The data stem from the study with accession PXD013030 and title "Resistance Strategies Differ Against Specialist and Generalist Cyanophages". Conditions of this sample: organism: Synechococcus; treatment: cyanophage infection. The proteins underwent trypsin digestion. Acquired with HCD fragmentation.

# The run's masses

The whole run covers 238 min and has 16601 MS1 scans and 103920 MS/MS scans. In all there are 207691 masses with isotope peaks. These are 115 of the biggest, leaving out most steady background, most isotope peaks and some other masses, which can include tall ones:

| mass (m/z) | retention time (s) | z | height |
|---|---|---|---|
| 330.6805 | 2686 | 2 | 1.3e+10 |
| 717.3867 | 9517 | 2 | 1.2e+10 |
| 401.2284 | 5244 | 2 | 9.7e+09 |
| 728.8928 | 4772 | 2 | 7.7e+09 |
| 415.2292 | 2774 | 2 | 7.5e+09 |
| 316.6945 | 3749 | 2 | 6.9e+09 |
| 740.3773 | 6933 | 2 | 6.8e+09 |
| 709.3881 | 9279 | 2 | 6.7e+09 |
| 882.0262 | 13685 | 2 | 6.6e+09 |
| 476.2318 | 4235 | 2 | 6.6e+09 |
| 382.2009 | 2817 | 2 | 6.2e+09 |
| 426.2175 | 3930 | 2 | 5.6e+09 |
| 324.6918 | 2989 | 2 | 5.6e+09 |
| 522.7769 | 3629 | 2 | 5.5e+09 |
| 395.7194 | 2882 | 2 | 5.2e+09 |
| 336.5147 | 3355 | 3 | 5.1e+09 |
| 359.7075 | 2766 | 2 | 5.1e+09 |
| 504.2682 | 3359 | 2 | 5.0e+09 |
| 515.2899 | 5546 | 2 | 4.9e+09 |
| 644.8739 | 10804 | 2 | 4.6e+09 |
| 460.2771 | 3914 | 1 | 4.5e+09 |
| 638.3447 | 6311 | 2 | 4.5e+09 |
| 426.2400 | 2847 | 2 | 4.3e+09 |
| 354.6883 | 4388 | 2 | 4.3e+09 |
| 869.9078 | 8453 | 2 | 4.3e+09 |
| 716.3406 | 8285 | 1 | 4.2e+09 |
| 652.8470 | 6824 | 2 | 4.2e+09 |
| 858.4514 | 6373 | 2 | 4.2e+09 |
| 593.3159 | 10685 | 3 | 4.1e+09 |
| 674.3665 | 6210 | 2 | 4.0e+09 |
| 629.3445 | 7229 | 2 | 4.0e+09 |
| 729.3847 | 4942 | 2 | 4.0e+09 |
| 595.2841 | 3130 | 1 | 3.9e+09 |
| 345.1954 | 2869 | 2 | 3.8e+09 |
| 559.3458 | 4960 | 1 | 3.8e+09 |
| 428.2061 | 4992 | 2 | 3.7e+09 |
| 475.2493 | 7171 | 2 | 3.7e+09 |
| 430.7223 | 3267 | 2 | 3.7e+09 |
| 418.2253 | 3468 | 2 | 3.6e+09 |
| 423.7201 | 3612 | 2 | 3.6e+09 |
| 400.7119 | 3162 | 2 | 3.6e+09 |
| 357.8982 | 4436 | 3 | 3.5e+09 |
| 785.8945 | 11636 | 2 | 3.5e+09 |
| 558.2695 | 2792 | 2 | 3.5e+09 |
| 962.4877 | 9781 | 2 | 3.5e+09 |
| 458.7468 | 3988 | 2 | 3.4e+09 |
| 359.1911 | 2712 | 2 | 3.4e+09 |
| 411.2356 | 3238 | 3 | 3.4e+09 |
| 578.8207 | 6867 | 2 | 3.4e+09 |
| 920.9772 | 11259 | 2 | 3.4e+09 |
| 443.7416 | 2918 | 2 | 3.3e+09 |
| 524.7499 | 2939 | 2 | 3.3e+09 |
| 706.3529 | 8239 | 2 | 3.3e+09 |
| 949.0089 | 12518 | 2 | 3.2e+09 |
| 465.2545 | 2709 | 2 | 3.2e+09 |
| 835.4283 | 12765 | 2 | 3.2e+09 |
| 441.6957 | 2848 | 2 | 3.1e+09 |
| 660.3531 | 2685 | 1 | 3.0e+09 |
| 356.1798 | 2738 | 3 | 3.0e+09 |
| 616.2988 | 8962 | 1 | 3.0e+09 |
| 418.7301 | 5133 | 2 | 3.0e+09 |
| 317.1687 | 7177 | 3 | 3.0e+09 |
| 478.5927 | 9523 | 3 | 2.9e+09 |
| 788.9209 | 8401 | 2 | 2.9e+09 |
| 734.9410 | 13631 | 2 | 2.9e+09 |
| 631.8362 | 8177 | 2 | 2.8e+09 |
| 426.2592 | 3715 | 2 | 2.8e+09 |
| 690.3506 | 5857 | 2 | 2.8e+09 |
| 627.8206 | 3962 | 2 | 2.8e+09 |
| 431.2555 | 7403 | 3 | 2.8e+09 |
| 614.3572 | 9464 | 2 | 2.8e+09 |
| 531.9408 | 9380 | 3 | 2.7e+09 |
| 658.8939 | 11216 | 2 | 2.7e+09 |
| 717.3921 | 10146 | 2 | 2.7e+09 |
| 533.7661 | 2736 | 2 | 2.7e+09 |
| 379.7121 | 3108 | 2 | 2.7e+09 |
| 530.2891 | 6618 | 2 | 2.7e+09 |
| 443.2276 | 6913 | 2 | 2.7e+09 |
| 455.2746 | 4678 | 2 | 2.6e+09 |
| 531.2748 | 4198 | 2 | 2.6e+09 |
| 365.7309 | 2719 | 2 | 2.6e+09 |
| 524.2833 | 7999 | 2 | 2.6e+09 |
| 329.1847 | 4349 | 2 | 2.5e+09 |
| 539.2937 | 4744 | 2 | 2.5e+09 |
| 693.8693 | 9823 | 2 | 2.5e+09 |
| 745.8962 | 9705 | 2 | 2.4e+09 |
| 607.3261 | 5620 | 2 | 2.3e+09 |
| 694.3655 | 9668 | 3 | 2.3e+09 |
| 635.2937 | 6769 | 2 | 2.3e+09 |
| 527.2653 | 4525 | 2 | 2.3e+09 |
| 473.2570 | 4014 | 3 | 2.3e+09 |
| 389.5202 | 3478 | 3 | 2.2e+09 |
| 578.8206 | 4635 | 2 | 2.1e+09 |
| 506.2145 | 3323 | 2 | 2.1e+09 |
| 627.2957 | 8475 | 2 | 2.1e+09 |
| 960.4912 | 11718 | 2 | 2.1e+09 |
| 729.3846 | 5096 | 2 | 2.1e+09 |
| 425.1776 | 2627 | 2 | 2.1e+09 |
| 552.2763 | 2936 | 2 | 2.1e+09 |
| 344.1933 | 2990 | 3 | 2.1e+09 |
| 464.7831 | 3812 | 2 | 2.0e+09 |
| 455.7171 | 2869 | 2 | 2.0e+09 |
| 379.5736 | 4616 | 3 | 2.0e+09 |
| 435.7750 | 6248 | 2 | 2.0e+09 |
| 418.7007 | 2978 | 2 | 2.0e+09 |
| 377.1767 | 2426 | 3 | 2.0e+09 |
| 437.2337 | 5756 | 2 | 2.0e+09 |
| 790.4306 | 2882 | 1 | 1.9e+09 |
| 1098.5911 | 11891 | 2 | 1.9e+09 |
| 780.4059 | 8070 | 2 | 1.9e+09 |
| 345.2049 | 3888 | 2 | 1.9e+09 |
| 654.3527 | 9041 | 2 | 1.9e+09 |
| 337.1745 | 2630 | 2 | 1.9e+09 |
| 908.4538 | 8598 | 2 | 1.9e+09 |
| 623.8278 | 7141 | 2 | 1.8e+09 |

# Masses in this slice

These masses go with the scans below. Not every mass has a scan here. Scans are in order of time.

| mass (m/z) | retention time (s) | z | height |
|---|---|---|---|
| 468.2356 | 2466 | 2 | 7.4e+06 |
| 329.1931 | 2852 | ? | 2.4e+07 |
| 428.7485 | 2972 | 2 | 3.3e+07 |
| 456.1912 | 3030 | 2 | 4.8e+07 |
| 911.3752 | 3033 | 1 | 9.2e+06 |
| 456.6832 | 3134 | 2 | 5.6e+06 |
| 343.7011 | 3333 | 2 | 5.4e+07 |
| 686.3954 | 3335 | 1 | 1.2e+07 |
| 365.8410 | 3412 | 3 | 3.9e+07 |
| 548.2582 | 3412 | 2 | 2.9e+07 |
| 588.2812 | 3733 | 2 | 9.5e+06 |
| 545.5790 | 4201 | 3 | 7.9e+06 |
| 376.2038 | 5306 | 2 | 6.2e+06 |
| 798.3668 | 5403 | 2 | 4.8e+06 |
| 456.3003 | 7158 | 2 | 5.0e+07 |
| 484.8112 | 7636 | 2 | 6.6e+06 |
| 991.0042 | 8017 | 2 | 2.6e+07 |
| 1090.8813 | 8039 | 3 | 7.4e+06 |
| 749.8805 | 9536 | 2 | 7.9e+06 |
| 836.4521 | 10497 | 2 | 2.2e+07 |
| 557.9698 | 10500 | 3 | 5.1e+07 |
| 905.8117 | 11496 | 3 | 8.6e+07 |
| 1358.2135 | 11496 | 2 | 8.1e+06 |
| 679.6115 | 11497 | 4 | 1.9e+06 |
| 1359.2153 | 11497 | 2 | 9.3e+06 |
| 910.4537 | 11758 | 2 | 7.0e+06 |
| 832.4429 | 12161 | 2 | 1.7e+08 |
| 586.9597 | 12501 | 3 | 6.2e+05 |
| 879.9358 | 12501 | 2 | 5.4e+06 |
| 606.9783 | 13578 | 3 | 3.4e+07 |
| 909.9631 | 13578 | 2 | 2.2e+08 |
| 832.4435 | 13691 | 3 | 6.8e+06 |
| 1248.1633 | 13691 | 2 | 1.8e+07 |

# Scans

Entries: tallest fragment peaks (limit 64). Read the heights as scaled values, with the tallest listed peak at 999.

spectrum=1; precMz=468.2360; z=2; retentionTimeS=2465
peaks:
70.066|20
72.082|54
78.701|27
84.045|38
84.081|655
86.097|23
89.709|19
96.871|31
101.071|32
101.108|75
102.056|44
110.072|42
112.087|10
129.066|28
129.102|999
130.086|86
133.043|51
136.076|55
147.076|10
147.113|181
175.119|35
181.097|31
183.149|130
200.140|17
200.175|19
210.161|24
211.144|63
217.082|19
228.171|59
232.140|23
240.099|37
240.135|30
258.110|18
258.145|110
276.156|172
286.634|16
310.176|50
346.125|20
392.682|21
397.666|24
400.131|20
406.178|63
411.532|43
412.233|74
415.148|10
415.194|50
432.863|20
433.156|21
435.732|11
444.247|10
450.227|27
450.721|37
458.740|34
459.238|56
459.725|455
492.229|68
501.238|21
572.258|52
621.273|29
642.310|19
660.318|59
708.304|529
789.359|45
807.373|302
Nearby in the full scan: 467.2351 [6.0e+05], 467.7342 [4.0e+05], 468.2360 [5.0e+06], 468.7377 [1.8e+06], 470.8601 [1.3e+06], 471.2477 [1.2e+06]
Proposed sequence: KVSESEEK
ID confidence: 99%
Fragment assignments:
  72.082 V immonium
  84.045 E-H2O immonium
  84.081 K-NH3 immonium
  101.108 a1
  102.056 E immonium
  129.102 y1-H2O
  130.086 y1-NH3
  147.113 y1
  200.175 a2
  210.161 b2-H2O
  211.144 b2-NH3
  217.082 int. SE
  228.171 b2
  258.145 y2-H2O
  276.156 y2
  346.125 int. ESE
  433.156 int. SESE
  444.247 b4
  459.725 prec-NH3^2
  492.229 y4
  621.273 y5
  642.310 b6-H2O
  660.318 b6
  708.304 y6
  789.359 b7
  807.373 y7

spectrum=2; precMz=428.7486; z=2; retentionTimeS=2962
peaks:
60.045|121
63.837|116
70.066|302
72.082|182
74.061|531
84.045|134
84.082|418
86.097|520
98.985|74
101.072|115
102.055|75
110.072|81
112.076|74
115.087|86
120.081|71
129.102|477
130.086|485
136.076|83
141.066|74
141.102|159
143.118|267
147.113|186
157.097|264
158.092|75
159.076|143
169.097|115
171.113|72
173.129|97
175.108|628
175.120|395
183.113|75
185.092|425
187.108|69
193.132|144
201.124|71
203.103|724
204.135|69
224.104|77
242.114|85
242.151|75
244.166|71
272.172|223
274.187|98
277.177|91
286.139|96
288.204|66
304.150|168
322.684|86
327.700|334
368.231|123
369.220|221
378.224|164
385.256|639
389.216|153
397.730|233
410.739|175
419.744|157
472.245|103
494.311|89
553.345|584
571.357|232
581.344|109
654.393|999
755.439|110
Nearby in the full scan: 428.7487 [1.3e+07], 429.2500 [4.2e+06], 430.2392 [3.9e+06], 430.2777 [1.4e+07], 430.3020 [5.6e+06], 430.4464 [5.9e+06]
Proposed sequence: no reliable match

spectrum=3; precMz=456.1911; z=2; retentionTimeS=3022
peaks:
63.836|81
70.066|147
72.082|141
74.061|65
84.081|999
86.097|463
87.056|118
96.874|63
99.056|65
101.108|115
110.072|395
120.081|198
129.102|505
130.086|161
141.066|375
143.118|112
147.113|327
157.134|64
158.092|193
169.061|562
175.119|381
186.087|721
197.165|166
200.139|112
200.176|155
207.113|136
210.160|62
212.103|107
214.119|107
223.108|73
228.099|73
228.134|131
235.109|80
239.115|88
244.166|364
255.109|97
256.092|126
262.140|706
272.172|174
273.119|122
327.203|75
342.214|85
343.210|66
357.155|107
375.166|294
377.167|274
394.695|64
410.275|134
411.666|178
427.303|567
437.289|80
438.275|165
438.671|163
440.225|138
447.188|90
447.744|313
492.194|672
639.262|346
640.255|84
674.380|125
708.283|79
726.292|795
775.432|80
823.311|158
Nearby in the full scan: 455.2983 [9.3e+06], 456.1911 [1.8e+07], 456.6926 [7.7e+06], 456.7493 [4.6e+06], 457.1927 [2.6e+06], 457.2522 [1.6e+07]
Proposed sequence: ANSFDDDK
ID confidence: 99%
Fragment assignments:
  84.081 K-NH3 immonium
  87.056 N immonium
  101.108 K immonium
  120.081 F immonium
  129.102 y1-H2O
  130.086 y1-NH3
  147.113 y1
  158.092 a2
  169.061 b2-NH3
  186.087 b2
  207.113 int. SF-CO
  235.109 int. SF
  255.109 b3-H2O
  256.092 b3-NH3
  262.140 y2
  273.119 b3
  377.167 y3
  411.666 y7-H2O^2
  447.188 prec-H2O^2
  492.194 y4
  639.262 y5
  708.283 y6-H2O
  726.292 y6
  823.311 y7-NH3

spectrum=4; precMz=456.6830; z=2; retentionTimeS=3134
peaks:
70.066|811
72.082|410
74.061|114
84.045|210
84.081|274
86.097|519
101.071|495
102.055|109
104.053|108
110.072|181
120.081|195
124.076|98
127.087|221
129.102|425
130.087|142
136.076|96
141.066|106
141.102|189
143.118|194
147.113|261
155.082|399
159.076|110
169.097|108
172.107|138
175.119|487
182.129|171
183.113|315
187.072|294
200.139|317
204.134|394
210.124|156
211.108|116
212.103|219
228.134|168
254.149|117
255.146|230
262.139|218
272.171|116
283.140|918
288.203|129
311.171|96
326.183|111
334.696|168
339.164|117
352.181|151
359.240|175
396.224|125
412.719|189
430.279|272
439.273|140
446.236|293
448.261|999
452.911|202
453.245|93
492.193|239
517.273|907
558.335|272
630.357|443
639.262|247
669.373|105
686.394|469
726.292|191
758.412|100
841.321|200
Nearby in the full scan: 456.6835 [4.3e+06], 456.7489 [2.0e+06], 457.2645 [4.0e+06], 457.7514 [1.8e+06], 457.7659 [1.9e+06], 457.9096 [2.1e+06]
Relative to scan 3, this peptide measures about 0.98 Da heavier. Shared peaks include scan 3's y1, y2, y4, y5 and y6. Shifted by that mass: that scan's b2 to 187.072.
Proposed sequence: AN(+0.98)SFDDDK
ID confidence: 90%
Fragment assignments:
  84.081 K-NH3 immonium
  120.081 F immonium
  129.102 y1-H2O
  130.087 y1-NH3
  147.113 y1
  159.076 a2
  187.072 b2
  262.139 y2
  492.193 y4
  639.262 y5
  726.292 y6
  841.321 y7

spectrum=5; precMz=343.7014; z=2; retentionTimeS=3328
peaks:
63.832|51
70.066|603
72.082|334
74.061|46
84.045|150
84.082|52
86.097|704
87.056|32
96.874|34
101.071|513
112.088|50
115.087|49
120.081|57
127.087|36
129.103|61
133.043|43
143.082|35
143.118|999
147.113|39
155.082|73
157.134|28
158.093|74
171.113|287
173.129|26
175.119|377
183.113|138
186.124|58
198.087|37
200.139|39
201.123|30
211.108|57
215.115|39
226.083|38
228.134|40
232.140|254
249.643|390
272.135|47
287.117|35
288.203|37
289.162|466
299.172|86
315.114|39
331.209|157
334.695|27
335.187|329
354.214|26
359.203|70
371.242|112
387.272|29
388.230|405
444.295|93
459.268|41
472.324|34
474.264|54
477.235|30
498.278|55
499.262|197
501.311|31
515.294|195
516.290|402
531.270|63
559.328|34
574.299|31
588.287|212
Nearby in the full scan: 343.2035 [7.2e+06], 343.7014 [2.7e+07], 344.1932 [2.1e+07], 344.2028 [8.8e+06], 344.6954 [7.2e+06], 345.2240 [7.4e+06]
Proposed sequence: GLQVGGR
ID confidence: 98%
Fragment assignments:
  72.082 V immonium
  84.045 Q-NH3 immonium
  86.097 L/I immonium
  101.071 Q immonium
  112.088 R-NH3 immonium
  143.118 a2
  158.093 y1-NH3
  171.113 b2
  175.119 y1
  200.139 int. QV-CO
  215.115 y2-NH3
  228.134 int. QV
  232.140 y2
  272.135 y3-NH3
  289.162 y3
  299.172 b3
  334.695 prec-H2O^2
  335.187 prec-NH3^2
  388.230 y4
  499.262 y5-NH3
  516.290 y5

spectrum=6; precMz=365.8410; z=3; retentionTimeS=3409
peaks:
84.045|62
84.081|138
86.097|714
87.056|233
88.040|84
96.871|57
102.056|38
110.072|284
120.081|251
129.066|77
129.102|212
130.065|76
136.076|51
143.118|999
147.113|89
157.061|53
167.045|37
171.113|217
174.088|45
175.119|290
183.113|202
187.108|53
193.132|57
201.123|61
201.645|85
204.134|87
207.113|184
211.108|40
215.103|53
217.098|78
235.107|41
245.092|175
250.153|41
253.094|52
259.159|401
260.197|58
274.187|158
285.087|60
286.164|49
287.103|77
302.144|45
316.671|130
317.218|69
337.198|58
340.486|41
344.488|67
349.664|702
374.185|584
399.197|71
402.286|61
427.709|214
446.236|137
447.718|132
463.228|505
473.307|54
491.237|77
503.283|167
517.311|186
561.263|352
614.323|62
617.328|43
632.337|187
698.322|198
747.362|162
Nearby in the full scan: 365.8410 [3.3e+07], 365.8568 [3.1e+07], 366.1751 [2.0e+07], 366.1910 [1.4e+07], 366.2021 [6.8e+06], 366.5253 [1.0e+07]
Proposed sequence: NSFDDDKVR
ID confidence: 99%
Fragment assignments:
  84.081 K-NH3 immonium
  87.056 a1
  88.040 D immonium
  120.081 F immonium
  174.088 a2
  175.119 y1
  193.132 y3-NH3^2
  201.645 y3^2
  250.153 y4-H2O^2
  259.159 y4^2
  274.187 y2
  316.671 y5^2
  374.185 y6^2
  402.286 y3
  447.718 y7^2
  491.237 y8^2
  517.311 y4
  614.323 y5-H2O
  632.337 y5
  747.362 y6

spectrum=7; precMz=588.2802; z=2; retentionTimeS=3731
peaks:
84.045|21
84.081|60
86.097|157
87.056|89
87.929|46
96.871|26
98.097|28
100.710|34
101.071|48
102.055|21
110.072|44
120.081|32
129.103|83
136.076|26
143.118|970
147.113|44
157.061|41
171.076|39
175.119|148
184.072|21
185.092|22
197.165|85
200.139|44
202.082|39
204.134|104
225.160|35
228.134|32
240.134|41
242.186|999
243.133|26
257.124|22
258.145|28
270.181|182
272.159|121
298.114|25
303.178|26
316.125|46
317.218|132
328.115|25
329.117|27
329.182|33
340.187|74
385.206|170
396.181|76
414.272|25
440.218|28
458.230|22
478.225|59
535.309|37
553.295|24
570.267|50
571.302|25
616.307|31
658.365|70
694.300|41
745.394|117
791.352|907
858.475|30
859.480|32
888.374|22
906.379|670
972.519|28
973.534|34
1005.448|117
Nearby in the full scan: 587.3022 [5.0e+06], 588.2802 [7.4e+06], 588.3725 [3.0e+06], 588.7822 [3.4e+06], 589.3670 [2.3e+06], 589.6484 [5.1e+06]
Proposed sequence: (+57.02)-LVDPSESSER
ID confidence: 85%
Fragment assignments:
  84.045 E-H2O immonium
  86.097 L/I immonium
  102.055 E immonium
  143.118 a1
  175.119 y1
  185.092 int. PS
  242.186 a2
  270.181 b2
  385.206 b3
  396.181 y7^2
  478.225 y4
  694.300 y6
  791.352 y7
  888.374 y8-H2O
  906.379 y8
  1005.448 y9

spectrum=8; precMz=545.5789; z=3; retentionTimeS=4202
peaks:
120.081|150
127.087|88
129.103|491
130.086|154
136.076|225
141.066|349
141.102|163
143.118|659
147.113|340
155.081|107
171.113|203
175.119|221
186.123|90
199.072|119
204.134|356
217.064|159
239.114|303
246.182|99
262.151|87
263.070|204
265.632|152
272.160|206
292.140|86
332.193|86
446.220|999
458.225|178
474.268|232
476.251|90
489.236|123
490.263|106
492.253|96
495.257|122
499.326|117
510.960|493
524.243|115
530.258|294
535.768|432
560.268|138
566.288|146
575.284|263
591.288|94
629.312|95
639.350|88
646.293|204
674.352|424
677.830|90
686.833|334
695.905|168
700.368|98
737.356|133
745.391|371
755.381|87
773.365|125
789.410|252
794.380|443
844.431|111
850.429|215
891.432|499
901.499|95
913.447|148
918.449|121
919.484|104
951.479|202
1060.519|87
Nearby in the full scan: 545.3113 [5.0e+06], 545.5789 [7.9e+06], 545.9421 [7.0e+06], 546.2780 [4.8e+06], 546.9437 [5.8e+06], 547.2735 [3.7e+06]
Proposed sequence: M(+15.99)DPGSAFGTGSHPTTR
ID confidence: 90%
Fragment assignments:
  120.081 F immonium
  175.119 y1
  199.072 b2-CH4SO
  263.070 b2
  458.225 y14^3
  474.268 y4
  524.243 prec-CH4SO^3
  566.288 y11^2
  677.830 y14-H2O^2
  686.833 y14^2
  755.381 y7
  913.447 y9
  1060.519 y10

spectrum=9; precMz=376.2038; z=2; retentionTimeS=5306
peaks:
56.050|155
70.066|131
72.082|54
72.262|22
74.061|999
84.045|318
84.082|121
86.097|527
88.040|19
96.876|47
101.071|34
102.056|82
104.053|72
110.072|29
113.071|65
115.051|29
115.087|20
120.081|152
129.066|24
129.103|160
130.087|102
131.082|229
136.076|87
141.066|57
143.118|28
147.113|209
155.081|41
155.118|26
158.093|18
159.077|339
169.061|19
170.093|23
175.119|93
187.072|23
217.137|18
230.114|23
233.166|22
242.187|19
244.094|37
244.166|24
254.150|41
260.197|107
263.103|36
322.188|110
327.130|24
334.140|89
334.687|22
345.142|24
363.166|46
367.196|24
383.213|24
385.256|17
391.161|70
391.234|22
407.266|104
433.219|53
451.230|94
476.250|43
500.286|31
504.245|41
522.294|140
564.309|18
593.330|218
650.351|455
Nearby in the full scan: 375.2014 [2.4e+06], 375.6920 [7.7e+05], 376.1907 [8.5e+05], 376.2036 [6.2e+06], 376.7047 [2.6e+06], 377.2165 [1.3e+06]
Proposed sequence: TGADFLK
ID confidence: 99%
Fragment assignments:
  74.061 a1
  84.082 K-NH3 immonium
  86.097 L/I immonium
  88.040 D immonium
  101.071 int. GA-CO
  120.081 F immonium
  129.066 int. GA
  129.103 y1-H2O
  130.087 y1-NH3
  131.082 a2
  141.066 b2-H2O
  147.113 y1
  159.077 b2
  187.072 int. AD
  230.114 b3
  242.187 y2-H2O
  244.094 int. GAD
  260.197 y2
  263.103 int. DF
  327.130 b4-H2O
  334.140 int. ADF
  345.142 b4
  367.196 prec-H2O^2
  391.161 int. GADF
  407.266 y3
  522.294 y4
  593.330 y5
  650.351 y6

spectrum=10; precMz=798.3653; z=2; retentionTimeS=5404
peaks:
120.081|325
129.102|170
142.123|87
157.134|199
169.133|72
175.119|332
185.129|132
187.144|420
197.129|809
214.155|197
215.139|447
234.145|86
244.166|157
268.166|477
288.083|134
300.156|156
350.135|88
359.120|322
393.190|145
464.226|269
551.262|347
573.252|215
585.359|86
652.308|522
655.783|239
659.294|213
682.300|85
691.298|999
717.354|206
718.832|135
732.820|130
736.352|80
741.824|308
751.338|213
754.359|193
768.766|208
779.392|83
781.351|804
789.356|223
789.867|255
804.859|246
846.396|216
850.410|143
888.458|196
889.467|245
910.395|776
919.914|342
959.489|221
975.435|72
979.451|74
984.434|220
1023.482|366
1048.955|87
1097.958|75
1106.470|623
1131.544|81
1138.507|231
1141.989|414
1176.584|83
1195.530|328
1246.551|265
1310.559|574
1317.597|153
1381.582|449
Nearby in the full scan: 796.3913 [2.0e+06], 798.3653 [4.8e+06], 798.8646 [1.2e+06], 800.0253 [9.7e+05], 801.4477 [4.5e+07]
Proposed sequence: ITAN(+0.98)GDLEETSAAM(+15.99)R
ID confidence: 99%
Fragment assignments:
  175.119 y1
  187.144 a2
  197.129 b2-H2O
  215.139 b2
  268.166 b3-H2O
  288.083 int. N(+0.98)GD
  359.120 int. AN(+0.98)GD
  393.190 y3
  464.226 y4
  551.262 y5
  573.252 b6
  652.308 y6
  655.783 y12^2
  682.300 y13-H2O^2
  691.298 y13^2
  717.354 y7-CH4SO
  732.820 y14-H2O^2
  741.824 y14^2
  781.351 y7
  789.356 prec-H2O^2
  846.396 y8-CH4SO
  910.395 y8
  1023.482 y9
  1138.507 y10
  1195.530 y11
  1246.551 y12-CH4SO
  1310.559 y12
  1317.597 y13-CH4SO
  1381.582 y13

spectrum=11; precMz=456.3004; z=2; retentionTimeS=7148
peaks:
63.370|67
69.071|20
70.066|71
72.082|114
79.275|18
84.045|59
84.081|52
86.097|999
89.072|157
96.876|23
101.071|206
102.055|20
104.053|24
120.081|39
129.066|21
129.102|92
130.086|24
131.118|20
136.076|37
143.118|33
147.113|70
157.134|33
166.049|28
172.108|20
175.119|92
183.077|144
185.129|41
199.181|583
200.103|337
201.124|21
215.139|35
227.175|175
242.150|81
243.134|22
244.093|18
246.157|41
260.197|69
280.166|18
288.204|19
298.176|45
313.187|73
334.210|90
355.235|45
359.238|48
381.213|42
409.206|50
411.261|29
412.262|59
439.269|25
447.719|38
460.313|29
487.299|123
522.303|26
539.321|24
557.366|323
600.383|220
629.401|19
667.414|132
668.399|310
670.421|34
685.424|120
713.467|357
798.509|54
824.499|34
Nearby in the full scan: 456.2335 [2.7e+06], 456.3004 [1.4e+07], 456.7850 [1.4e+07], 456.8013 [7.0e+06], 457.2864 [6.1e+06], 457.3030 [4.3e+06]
Proposed sequence: IIQPSLLK
ID confidence: 99%
Fragment assignments:
  70.066 P immonium
  84.045 Q-NH3 immonium
  84.081 K-NH3 immonium
  86.097 L/I immonium
  101.071 Q immonium
  129.102 y1-H2O
  130.086 y1-NH3
  147.113 y1
  199.181 a2
  201.124 int. SL
  227.175 b2
  242.150 int. IQ
  260.197 y2
  280.166 int. PSL-H2O
  298.176 int. PSL
  334.210 y6-H2O^2
  355.235 b3
  411.261 int. PSLL
  460.313 y4
  539.321 b5
  557.366 y5
  667.414 y6-H2O
  668.399 y6-NH3
  685.424 y6
  798.509 y7

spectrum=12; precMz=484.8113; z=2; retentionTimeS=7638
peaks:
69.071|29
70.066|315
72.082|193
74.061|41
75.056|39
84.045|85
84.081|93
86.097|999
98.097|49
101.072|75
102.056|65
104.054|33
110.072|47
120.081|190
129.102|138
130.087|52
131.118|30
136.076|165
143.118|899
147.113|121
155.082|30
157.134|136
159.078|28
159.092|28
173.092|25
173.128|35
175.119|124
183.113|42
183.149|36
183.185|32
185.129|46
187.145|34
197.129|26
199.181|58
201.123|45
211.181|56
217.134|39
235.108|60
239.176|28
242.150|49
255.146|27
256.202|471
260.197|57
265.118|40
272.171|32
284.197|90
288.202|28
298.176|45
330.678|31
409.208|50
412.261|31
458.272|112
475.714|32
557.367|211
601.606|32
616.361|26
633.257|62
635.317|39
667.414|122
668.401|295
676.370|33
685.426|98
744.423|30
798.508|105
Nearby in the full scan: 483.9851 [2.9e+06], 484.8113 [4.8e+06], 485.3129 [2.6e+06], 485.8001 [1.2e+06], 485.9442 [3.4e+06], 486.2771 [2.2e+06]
Relative to scan 11, this peptide measures about 57.02 Da heavier. Shared peaks include that scan's y1, y2, y5, y6 and y7. Shifted by that mass: scan 11's b2 to 284.197.
Proposed sequence: (+57.02)-IIQPSLLK
ID confidence: 85%
Fragment assignments:
  70.066 P immonium
  84.045 Q-NH3 immonium
  84.081 K-NH3 immonium
  86.097 L/I immonium
  101.072 Q immonium
  129.102 y1-H2O
  130.087 y1-NH3
  143.118 a1
  147.113 y1
  173.128 int. SL-CO
  183.113 int. SL-H2O
  201.123 int. SL
  242.150 int. IQ
  256.202 a2
  260.197 y2
  284.197 b2
  298.176 int. PSL
  557.367 y5
  667.414 y6-H2O
  668.401 y6-NH3
  685.426 y6
  798.508 y7

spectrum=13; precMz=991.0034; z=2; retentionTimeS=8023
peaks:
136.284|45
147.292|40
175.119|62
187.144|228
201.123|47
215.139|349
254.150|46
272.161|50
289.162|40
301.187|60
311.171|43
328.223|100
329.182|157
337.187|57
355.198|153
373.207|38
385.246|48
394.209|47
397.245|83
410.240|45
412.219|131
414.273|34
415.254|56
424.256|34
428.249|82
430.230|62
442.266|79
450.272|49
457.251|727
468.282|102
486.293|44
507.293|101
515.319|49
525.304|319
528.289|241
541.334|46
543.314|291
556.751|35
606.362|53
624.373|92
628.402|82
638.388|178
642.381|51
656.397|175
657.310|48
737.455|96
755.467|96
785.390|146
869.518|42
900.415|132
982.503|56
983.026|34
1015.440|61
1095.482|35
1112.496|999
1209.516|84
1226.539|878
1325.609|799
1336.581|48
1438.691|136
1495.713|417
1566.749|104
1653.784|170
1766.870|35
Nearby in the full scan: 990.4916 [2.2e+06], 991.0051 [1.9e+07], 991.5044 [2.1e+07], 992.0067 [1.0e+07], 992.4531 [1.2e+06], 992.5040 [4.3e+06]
Proposed sequence: TIISAGIVNPDDQEAPANR
ID confidence: 99%
Fragment assignments:
  175.119 y1
  187.144 a2
  201.123 int. IS
  215.139 b2
  254.150 int. ISA-H2O
  272.161 int. ISA
  289.162 y2
  311.171 int. VNP
  328.223 b3
  329.182 int. ISAG
  385.246 int. IISA
  397.245 b4-H2O
  415.254 b4
  424.256 int. IVNP
  457.251 y4
  468.282 b5-H2O
  486.293 b5
  515.319 a6
  525.304 b6-H2O
  528.289 y5
  543.314 b6
  556.751 y10^2
  628.402 a7
  638.388 b7-H2O
  656.397 b7
  737.455 b8-H2O
  755.467 b8
  785.390 y7
  900.415 y8
  1015.440 y9
  1112.496 y10
  1209.516 y11-NH3
  1226.539 y11
  1325.609 y12
  1438.691 y13
  1495.713 y14
  1566.749 y15
  1653.784 y16
  1766.870 y17

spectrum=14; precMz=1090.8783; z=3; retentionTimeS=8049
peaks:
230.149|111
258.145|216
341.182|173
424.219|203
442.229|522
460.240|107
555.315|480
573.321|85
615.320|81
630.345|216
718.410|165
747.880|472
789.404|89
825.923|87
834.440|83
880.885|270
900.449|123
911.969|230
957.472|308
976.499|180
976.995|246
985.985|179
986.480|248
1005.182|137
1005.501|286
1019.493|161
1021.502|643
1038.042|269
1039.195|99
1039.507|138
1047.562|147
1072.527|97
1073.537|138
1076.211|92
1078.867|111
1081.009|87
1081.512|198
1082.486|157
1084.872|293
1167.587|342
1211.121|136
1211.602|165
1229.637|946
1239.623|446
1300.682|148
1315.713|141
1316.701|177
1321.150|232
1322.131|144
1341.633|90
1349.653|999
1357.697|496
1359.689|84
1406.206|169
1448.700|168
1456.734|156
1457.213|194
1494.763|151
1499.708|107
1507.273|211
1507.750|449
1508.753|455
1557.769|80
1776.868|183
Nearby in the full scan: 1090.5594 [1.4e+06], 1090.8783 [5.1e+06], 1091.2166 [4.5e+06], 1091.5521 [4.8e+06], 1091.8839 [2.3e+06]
Proposed sequence: (+57.02)-VTTTIGYGSPNKGDTAGVHGAPLGEDETVLTR
ID confidence: 75%
Fragment assignments:
  230.149 a2
  258.145 b2
  341.182 b3-H2O
  442.229 b4-H2O
  460.240 b4
  555.315 b5-H2O
  573.321 b5
  615.320 y11^2
  630.345 b6
  718.410 y6
  747.880 y14^2
  825.923 y16^2
  911.969 y18^2
  957.472 b19^2
  985.985 b20^2
  986.480 b20^2 M+1
  1019.493 y9
  1021.502 b21^2
  1084.872 prec-H2O^3
  1167.587 y23^2
  1211.121 y24^2
  1229.637 y11
  1239.623 y25^2
  1300.682 y12
  1321.150 y26^2
  1341.633 b27^2
  1349.653 y27^2
  1357.697 y13
  1406.206 y28^2
  1448.700 b14
  1456.734 y29^2
  1494.763 y14
  1557.769 y31^2
  1776.868 b18

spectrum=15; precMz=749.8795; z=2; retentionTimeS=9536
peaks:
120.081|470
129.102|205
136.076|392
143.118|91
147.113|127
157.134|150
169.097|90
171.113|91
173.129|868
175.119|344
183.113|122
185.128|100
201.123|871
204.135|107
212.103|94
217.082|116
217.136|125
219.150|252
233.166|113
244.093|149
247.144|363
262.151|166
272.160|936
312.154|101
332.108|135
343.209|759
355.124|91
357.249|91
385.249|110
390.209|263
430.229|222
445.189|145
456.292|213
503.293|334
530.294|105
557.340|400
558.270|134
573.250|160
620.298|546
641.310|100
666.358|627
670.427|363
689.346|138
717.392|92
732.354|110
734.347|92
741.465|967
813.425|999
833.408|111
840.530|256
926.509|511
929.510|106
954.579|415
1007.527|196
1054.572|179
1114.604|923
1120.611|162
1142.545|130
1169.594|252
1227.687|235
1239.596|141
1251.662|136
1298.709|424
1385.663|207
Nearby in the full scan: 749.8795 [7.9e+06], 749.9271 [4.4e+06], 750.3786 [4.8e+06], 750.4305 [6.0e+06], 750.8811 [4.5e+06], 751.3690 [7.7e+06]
Proposed sequence: ISEDQLFYLQSR
ID confidence: 99%
Fragment assignments:
  120.081 F immonium
  136.076 Y immonium
  173.129 a2
  175.119 y1
  183.113 b2-H2O
  201.123 b2
  217.082 int. SE
  244.093 int. DQ
  262.151 y2
  312.154 b3-H2O
  332.108 int. SED
  390.209 y3
  445.189 b4
  503.293 y4
  573.250 b5
  641.310 y10-NH3^2
  666.358 y5
  813.425 y6
  833.408 b7
  926.509 y7
  1054.572 y8
  1169.594 y9
  1385.663 y11
Probably mixed in: TVAIC(+57.02)NVALTIPAR, 2+, precursor 749.93. Ions: b3 272.160, y3 343.209, y4 456.292, y5 557.340, y6 670.427, y7 741.465, y8 840.530, y9 954.579, y10 1114.604, y11 1227.687

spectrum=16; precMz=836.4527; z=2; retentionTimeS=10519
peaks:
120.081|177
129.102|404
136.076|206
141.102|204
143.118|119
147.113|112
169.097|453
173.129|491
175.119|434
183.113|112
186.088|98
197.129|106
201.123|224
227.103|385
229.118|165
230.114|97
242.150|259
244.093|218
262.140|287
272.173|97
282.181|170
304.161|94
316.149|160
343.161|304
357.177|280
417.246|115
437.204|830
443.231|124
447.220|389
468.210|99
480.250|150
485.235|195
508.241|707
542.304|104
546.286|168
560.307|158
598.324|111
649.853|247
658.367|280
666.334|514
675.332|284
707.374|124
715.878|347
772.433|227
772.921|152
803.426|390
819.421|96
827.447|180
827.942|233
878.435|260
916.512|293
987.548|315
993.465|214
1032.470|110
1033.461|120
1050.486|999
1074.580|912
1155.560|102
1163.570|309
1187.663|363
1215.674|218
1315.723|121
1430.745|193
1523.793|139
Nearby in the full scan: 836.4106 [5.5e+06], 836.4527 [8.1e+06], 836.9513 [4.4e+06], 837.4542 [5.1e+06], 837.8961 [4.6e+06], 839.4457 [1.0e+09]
Proposed sequence: GAIDQLSALKEEIER
ID confidence: 99%
Fragment assignments:
  175.119 y1
  242.150 b3
  304.161 y2
  357.177 b4
  417.246 y3
  468.210 b5-NH3
  485.235 b5
  546.286 y4
  598.324 b6
  649.853 y11-NH3^2
  658.367 y11^2
  675.332 y5
  715.878 y12^2
  803.426 y6
  827.447 prec-H2O^2
  827.942 prec-NH3^2
  916.512 y7
  987.548 y8
  1074.580 y9
  1187.663 y10
  1315.723 y11
  1430.745 y12

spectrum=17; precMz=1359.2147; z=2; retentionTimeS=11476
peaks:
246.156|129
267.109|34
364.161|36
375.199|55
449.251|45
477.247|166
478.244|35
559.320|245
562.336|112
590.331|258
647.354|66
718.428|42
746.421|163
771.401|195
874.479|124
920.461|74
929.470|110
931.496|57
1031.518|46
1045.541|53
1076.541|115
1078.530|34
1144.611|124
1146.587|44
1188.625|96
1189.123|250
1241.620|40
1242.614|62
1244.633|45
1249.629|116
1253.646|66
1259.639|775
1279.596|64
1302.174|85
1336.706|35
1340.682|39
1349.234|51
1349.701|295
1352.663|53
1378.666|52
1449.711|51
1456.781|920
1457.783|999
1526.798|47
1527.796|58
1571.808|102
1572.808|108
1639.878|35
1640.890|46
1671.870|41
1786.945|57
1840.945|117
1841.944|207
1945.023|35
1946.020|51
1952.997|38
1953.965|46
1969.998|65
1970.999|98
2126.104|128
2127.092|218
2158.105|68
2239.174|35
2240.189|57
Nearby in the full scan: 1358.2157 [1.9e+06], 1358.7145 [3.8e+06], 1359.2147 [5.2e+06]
Proposed sequence: LPEHIGVQGNVDPGLLFGTPDAIEAR with an M+2 precursor
ID confidence: 99%
Fragment assignments:
  246.156 y2
  267.109 int. EH
  364.161 int. PEH
  375.199 y3
  449.251 a4
  477.247 b4
  559.320 y5
  562.336 a5
  590.331 b5
  647.354 b6
  718.428 a7
  746.421 b7
  771.401 y7
  874.479 b8
  929.470 y9
  931.496 b9
  1045.541 b10
  1076.541 y10
  1144.611 b11
  1188.625 y23^2
  1189.123 y23^2 M+1
  1241.620 b12-H2O
  1242.614 b12-NH3
  1244.633 y24-NH3^2
  1259.639 b12
  1349.701 prec-NH3^2
  1456.781 y14
  1457.783 y14 M+1
  1526.798 b15
  1527.796 b15 M+1
  1571.808 y15
  1572.808 y15 M+1
  1639.878 b16
  1640.890 b16 M+1
  1786.945 b17
  1841.944 y18
  1945.023 b19
  1946.020 b19 M+1
  1969.998 y19
  1970.999 y19 M+1
  2126.104 y21
  2127.092 y21 M+1
  2239.174 y22
  2240.189 y22 M+1

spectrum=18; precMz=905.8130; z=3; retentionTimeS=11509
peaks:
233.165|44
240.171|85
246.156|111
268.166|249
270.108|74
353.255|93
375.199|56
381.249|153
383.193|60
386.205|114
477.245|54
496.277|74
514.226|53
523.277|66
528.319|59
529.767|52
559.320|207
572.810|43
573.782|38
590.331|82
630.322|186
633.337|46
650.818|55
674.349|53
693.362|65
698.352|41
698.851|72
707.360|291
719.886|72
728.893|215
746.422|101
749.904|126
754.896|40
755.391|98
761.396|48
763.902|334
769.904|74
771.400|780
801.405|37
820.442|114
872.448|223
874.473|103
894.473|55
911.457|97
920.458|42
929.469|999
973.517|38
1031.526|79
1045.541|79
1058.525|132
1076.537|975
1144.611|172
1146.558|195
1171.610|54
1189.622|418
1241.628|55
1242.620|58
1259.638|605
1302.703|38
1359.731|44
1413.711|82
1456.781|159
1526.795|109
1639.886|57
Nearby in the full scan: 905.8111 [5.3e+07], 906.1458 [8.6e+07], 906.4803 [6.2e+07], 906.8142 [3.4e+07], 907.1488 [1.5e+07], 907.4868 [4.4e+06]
Proposed sequence: LPEHIGVQGNVDPGLLFGTPDAIEAR
ID confidence: 99%
Fragment assignments:
  246.156 y2
  268.166 int. PGL
  270.108 int. DPG
  375.199 y3
  381.249 int. PGLL
  383.193 int. DPGL
  386.205 y7^2
  477.245 b4
  523.277 b10^2
  528.319 int. PGLLF
  529.767 y10-H2O^2
  559.320 y5
  572.810 b11^2
  590.331 b5
  630.322 b12^2
  633.337 int. PEHIGV
  674.349 y6
  698.352 b14-H2O^2
  698.851 b14-NH3^2
  707.360 b14^2
  719.886 y14-H2O^2
  728.893 y14^2
  746.422 b7
  754.896 b15-H2O^2
  755.391 b15-NH3^2
  763.902 b15^2
  771.400 y7
  820.442 b16^2
  872.448 y8
  874.473 b8
  911.457 y9-H2O
  929.469 y9
  1045.541 b10
  1058.525 y10-H2O
  1076.537 y10
  1144.611 b11
  1171.610 y11-H2O
  1189.622 y11
  1241.628 b12-H2O
  1242.620 b12-NH3
  1259.638 b12
  1302.703 y12
  1359.731 y13
  1413.711 b14
  1456.781 y14
  1526.795 b15
  1639.886 b16

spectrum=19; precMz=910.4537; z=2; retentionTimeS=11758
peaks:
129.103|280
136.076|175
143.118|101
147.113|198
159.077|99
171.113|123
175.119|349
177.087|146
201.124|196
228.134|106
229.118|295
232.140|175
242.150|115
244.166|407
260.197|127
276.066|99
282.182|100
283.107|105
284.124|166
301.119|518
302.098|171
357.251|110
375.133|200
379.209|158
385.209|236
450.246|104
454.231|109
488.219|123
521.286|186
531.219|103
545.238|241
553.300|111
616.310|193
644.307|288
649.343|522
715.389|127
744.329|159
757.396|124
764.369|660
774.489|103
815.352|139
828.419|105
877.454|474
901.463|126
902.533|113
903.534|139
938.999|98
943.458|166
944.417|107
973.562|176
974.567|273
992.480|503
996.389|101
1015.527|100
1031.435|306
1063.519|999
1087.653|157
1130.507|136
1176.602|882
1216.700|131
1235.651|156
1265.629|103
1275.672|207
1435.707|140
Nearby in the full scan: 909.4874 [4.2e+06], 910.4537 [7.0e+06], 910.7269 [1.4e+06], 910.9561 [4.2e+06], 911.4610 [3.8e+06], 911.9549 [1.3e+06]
Proposed sequence: LGVDC(+57.02)VIADIN(+0.98)QAAFGR
ID confidence: 98%
Fragment assignments:
  143.118 a2
  171.113 b2
  175.119 y1
  201.124 int. DI-CO
  229.118 int. DI
  232.140 y2
  276.066 int. DC(+57.02)
  375.133 int. VDC(+57.02)
  379.209 y3
  385.209 b4
  450.246 y4
  488.219 int. DC(+57.02)VI
  521.286 y5
  545.238 b5
  616.310 a6
  644.307 b6
  649.343 y6
  757.396 b7
  764.369 y7
  877.454 y8
  943.458 b9
  992.480 y9
  1063.519 y10
  1176.602 y11
  1275.672 y12
  1435.707 y13

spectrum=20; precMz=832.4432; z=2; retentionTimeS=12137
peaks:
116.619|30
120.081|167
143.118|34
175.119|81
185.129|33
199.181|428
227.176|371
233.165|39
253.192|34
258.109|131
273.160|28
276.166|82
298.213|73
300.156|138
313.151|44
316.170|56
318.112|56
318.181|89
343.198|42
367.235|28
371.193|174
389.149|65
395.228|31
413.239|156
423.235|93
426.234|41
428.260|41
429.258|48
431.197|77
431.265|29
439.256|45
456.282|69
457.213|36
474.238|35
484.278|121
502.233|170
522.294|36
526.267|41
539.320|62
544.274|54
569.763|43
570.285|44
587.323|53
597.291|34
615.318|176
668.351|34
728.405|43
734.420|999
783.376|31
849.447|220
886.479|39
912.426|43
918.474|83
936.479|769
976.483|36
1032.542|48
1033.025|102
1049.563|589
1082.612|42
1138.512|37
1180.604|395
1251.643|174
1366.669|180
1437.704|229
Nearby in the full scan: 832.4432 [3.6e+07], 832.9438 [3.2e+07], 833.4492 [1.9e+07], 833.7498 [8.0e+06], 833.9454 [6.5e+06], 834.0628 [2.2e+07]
Proposed sequence: LLADAMLSDPTLFTR
ID confidence: 99%
Fragment assignments:
  120.081 F immonium
  175.119 y1
  185.129 int. LA
  199.181 a2
  227.176 b2
  258.109 int. ADA
  276.166 y2
  298.213 b3
  300.156 int. LAD
  316.170 int. AML
  318.112 int. DAM
  371.193 int. LADA
  389.149 int. ADAM
  395.228 b4-H2O
  413.239 b4
  423.235 y3
  431.197 int. DAML
  456.282 a5
  484.278 b5
  587.323 a6
  615.318 b6
  728.405 b7
  734.420 y6
  849.447 y7
  918.474 y8-H2O
  936.479 y8
  1032.542 y9-NH3
  1049.563 y9
  1180.604 y10
  1251.643 y11
  1366.669 y12
  1437.704 y13

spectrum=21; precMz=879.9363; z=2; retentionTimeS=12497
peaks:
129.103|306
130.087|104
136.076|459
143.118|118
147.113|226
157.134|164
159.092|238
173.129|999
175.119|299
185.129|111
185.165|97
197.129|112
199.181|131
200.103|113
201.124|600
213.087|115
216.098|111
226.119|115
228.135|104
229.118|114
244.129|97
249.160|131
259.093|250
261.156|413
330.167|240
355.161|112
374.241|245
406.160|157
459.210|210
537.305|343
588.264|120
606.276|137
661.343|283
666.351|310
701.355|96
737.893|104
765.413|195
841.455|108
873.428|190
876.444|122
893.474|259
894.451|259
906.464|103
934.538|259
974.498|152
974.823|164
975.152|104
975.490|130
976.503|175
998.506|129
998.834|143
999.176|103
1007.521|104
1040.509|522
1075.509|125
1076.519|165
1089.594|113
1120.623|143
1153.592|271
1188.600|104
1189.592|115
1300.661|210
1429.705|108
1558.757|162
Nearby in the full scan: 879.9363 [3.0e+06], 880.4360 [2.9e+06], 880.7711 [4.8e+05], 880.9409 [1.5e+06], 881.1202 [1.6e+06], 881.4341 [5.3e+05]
Proposed sequence: TVEEFIM(+15.99)QVEYLNK
ID confidence: 99%
Fragment assignments:
  129.103 y1-H2O
  130.087 y1-NH3
  136.076 Y immonium
  147.113 y1
  173.129 a2
  201.124 b2
  228.135 int. QV
  229.118 int. VE
  244.129 y2-NH3
  259.093 int. EE
  261.156 y2
  330.167 b3
  374.241 y3
  406.160 int. EEF
  459.210 b4
  537.305 y4
  588.264 b5-H2O
  606.276 b5
  666.351 y5
  701.355 b6-H2O
  765.413 y6
  876.444 y7-NH3
  893.474 y7
  1040.509 y8
  1075.509 b9-H2O
  1076.519 b9-H2O M+1
  1089.594 y9-CH4SO
  1153.592 y9
  1300.661 y10
  1429.705 y11
  1558.757 y12

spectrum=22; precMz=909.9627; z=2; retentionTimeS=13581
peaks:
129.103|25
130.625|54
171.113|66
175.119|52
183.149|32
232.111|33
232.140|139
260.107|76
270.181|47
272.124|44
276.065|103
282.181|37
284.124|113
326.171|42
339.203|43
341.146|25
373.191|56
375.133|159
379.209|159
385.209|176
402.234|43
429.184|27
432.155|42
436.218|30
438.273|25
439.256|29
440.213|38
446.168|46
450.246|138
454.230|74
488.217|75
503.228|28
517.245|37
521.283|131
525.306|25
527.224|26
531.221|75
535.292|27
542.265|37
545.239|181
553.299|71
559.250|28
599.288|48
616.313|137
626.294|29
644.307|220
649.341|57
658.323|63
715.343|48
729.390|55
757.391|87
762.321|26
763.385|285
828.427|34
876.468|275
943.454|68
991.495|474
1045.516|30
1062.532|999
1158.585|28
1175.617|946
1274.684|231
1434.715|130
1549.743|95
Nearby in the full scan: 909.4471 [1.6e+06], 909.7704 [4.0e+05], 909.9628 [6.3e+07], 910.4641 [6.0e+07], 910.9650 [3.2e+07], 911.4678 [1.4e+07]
Against scan 19, this peptide measures about 0.98 Da lighter. Recurring here: that scan's b7, b9, y1, y2, y3, y4, y5 and y6. Shifted by that mass: scan 19's y7 to 763.385, y8 to 876.468, y9 to 991.495, y10 to 1062.532, y11 to 1175.617.
Proposed sequence: LGVDC(+57.02)VIADINQAAFGR
ID confidence: 99%
Fragment assignments:
  171.113 b2
  175.119 y1
  232.111 int. C(+57.02)V-CO
  232.140 y2
  260.107 int. C(+57.02)V
  270.181 b3
  272.124 int. GVD
  276.065 int. DC(+57.02)
  373.191 int. C(+57.02)VI
  375.133 int. VDC(+57.02)
  379.209 y3
  385.209 b4
  432.155 int. GVDC(+57.02)
  450.246 y4
  488.217 int. DC(+57.02)VI
  517.245 a5
  521.283 y5
  527.224 b5-H2O
  545.239 b5
  616.313 a6
  626.294 b6-H2O
  644.307 b6
  649.341 y6
  757.391 b7
  763.385 y7
  828.427 b8
  876.468 y8
  943.454 b9
  991.495 y9
  1062.532 y10
  1158.585 y11-NH3
  1175.617 y11
  1274.684 y12
  1434.715 y13
  1549.743 y14

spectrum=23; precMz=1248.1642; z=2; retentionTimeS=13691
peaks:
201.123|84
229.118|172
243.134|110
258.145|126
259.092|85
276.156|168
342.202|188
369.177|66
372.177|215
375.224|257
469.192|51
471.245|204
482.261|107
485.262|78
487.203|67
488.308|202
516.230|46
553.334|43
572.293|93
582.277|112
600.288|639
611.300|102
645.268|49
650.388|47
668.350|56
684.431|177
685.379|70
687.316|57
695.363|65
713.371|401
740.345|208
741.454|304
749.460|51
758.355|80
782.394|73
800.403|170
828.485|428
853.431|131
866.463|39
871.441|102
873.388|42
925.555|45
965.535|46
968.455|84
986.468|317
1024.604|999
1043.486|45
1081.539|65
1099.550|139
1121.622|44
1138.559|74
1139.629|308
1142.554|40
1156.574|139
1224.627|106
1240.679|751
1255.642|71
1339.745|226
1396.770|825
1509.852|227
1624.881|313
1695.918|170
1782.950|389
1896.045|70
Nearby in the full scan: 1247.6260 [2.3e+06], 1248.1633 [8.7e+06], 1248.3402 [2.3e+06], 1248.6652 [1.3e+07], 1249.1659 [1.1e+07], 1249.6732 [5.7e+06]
Proposed sequence: DLLEEISADLGVTDPVSGPVLVEK
ID confidence: 99%
Fragment assignments:
  201.123 a2
  229.118 b2
  243.134 int. LE
  258.145 y2-H2O
  259.092 int. EE
  276.156 y2
  342.202 b3
  372.177 int. LEE
  375.224 y3
  471.245 b4
  485.262 int. LLEE
  488.308 y4
  572.293 a5
  582.277 b5-H2O
  600.288 b5
  684.431 y6
  685.379 a6
  695.363 b6-H2O
  713.371 b6
  741.454 y7
  782.394 b7-H2O
  800.403 b7
  828.485 y8
  853.431 b8-H2O
  871.441 b8
  968.455 b9-H2O
  986.468 b9
  1024.604 y10
  1081.539 b10-H2O
  1099.550 b10
  1121.622 y11-H2O
  1138.559 b11-H2O
  1139.629 y11
  1156.574 b11
  1240.679 y12
  1255.642 b12
  1339.745 y13
  1396.770 y14
  1509.852 y15
  1624.881 y16
  1695.918 y17
  1782.950 y18
  1896.045 y19

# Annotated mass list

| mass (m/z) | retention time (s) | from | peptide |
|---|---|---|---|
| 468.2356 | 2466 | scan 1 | KVSESEEK |
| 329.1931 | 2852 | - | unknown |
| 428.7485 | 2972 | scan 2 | unknown |
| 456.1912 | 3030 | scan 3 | ANSFDDDK |
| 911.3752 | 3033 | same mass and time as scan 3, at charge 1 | ANSFDDDK |
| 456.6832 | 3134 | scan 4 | AN(+0.98)SFDDDK |
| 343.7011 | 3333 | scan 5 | GLQVGGR |
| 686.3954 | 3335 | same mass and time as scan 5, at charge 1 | GLQVGGR |
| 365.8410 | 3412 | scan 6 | NSFDDDKVR |
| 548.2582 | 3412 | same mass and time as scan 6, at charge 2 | NSFDDDKVR |
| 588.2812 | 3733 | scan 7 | (+57.02)-LVDPSESSER |
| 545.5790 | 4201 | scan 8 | M(+15.99)DPGSAFGTGSHPTTR |
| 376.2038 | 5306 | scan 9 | TGADFLK |
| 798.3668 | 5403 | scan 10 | ITAN(+0.98)GDLEETSAAM(+15.99)R |
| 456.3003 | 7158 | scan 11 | IIQPSLLK |
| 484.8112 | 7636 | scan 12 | (+57.02)-IIQPSLLK |
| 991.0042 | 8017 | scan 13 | TIISAGIVNPDDQEAPANR |
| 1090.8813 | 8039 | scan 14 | (+57.02)-VTTTIGYGSPNKGDTAGVHGAPLGEDETVLTR (uncertain) |
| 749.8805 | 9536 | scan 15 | ISEDQLFYLQSR |
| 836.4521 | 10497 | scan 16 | GAIDQLSALKEEIER |
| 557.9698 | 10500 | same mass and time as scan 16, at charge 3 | GAIDQLSALKEEIER |
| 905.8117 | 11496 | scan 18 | LPEHIGVQGNVDPGLLFGTPDAIEAR |
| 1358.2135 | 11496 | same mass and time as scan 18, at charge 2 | LPEHIGVQGNVDPGLLFGTPDAIEAR |
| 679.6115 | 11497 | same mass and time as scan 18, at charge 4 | LPEHIGVQGNVDPGLLFGTPDAIEAR |
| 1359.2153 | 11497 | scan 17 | LPEHIGVQGNVDPGLLFGTPDAIEAR with an M+2 precursor |
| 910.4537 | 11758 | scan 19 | LGVDC(+57.02)VIADIN(+0.98)QAAFGR |
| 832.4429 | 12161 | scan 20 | LLADAMLSDPTLFTR |
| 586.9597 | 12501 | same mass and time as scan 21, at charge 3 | TVEEFIM(+15.99)QVEYLNK |
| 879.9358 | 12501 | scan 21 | TVEEFIM(+15.99)QVEYLNK |
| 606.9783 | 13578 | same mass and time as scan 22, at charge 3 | LGVDC(+57.02)VIADINQAAFGR |
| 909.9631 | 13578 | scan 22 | LGVDC(+57.02)VIADINQAAFGR |
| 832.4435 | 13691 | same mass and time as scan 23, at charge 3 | DLLEEISADLGVTDPVSGPVLVEK |
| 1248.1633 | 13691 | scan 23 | DLLEEISADLGVTDPVSGPVLVEK |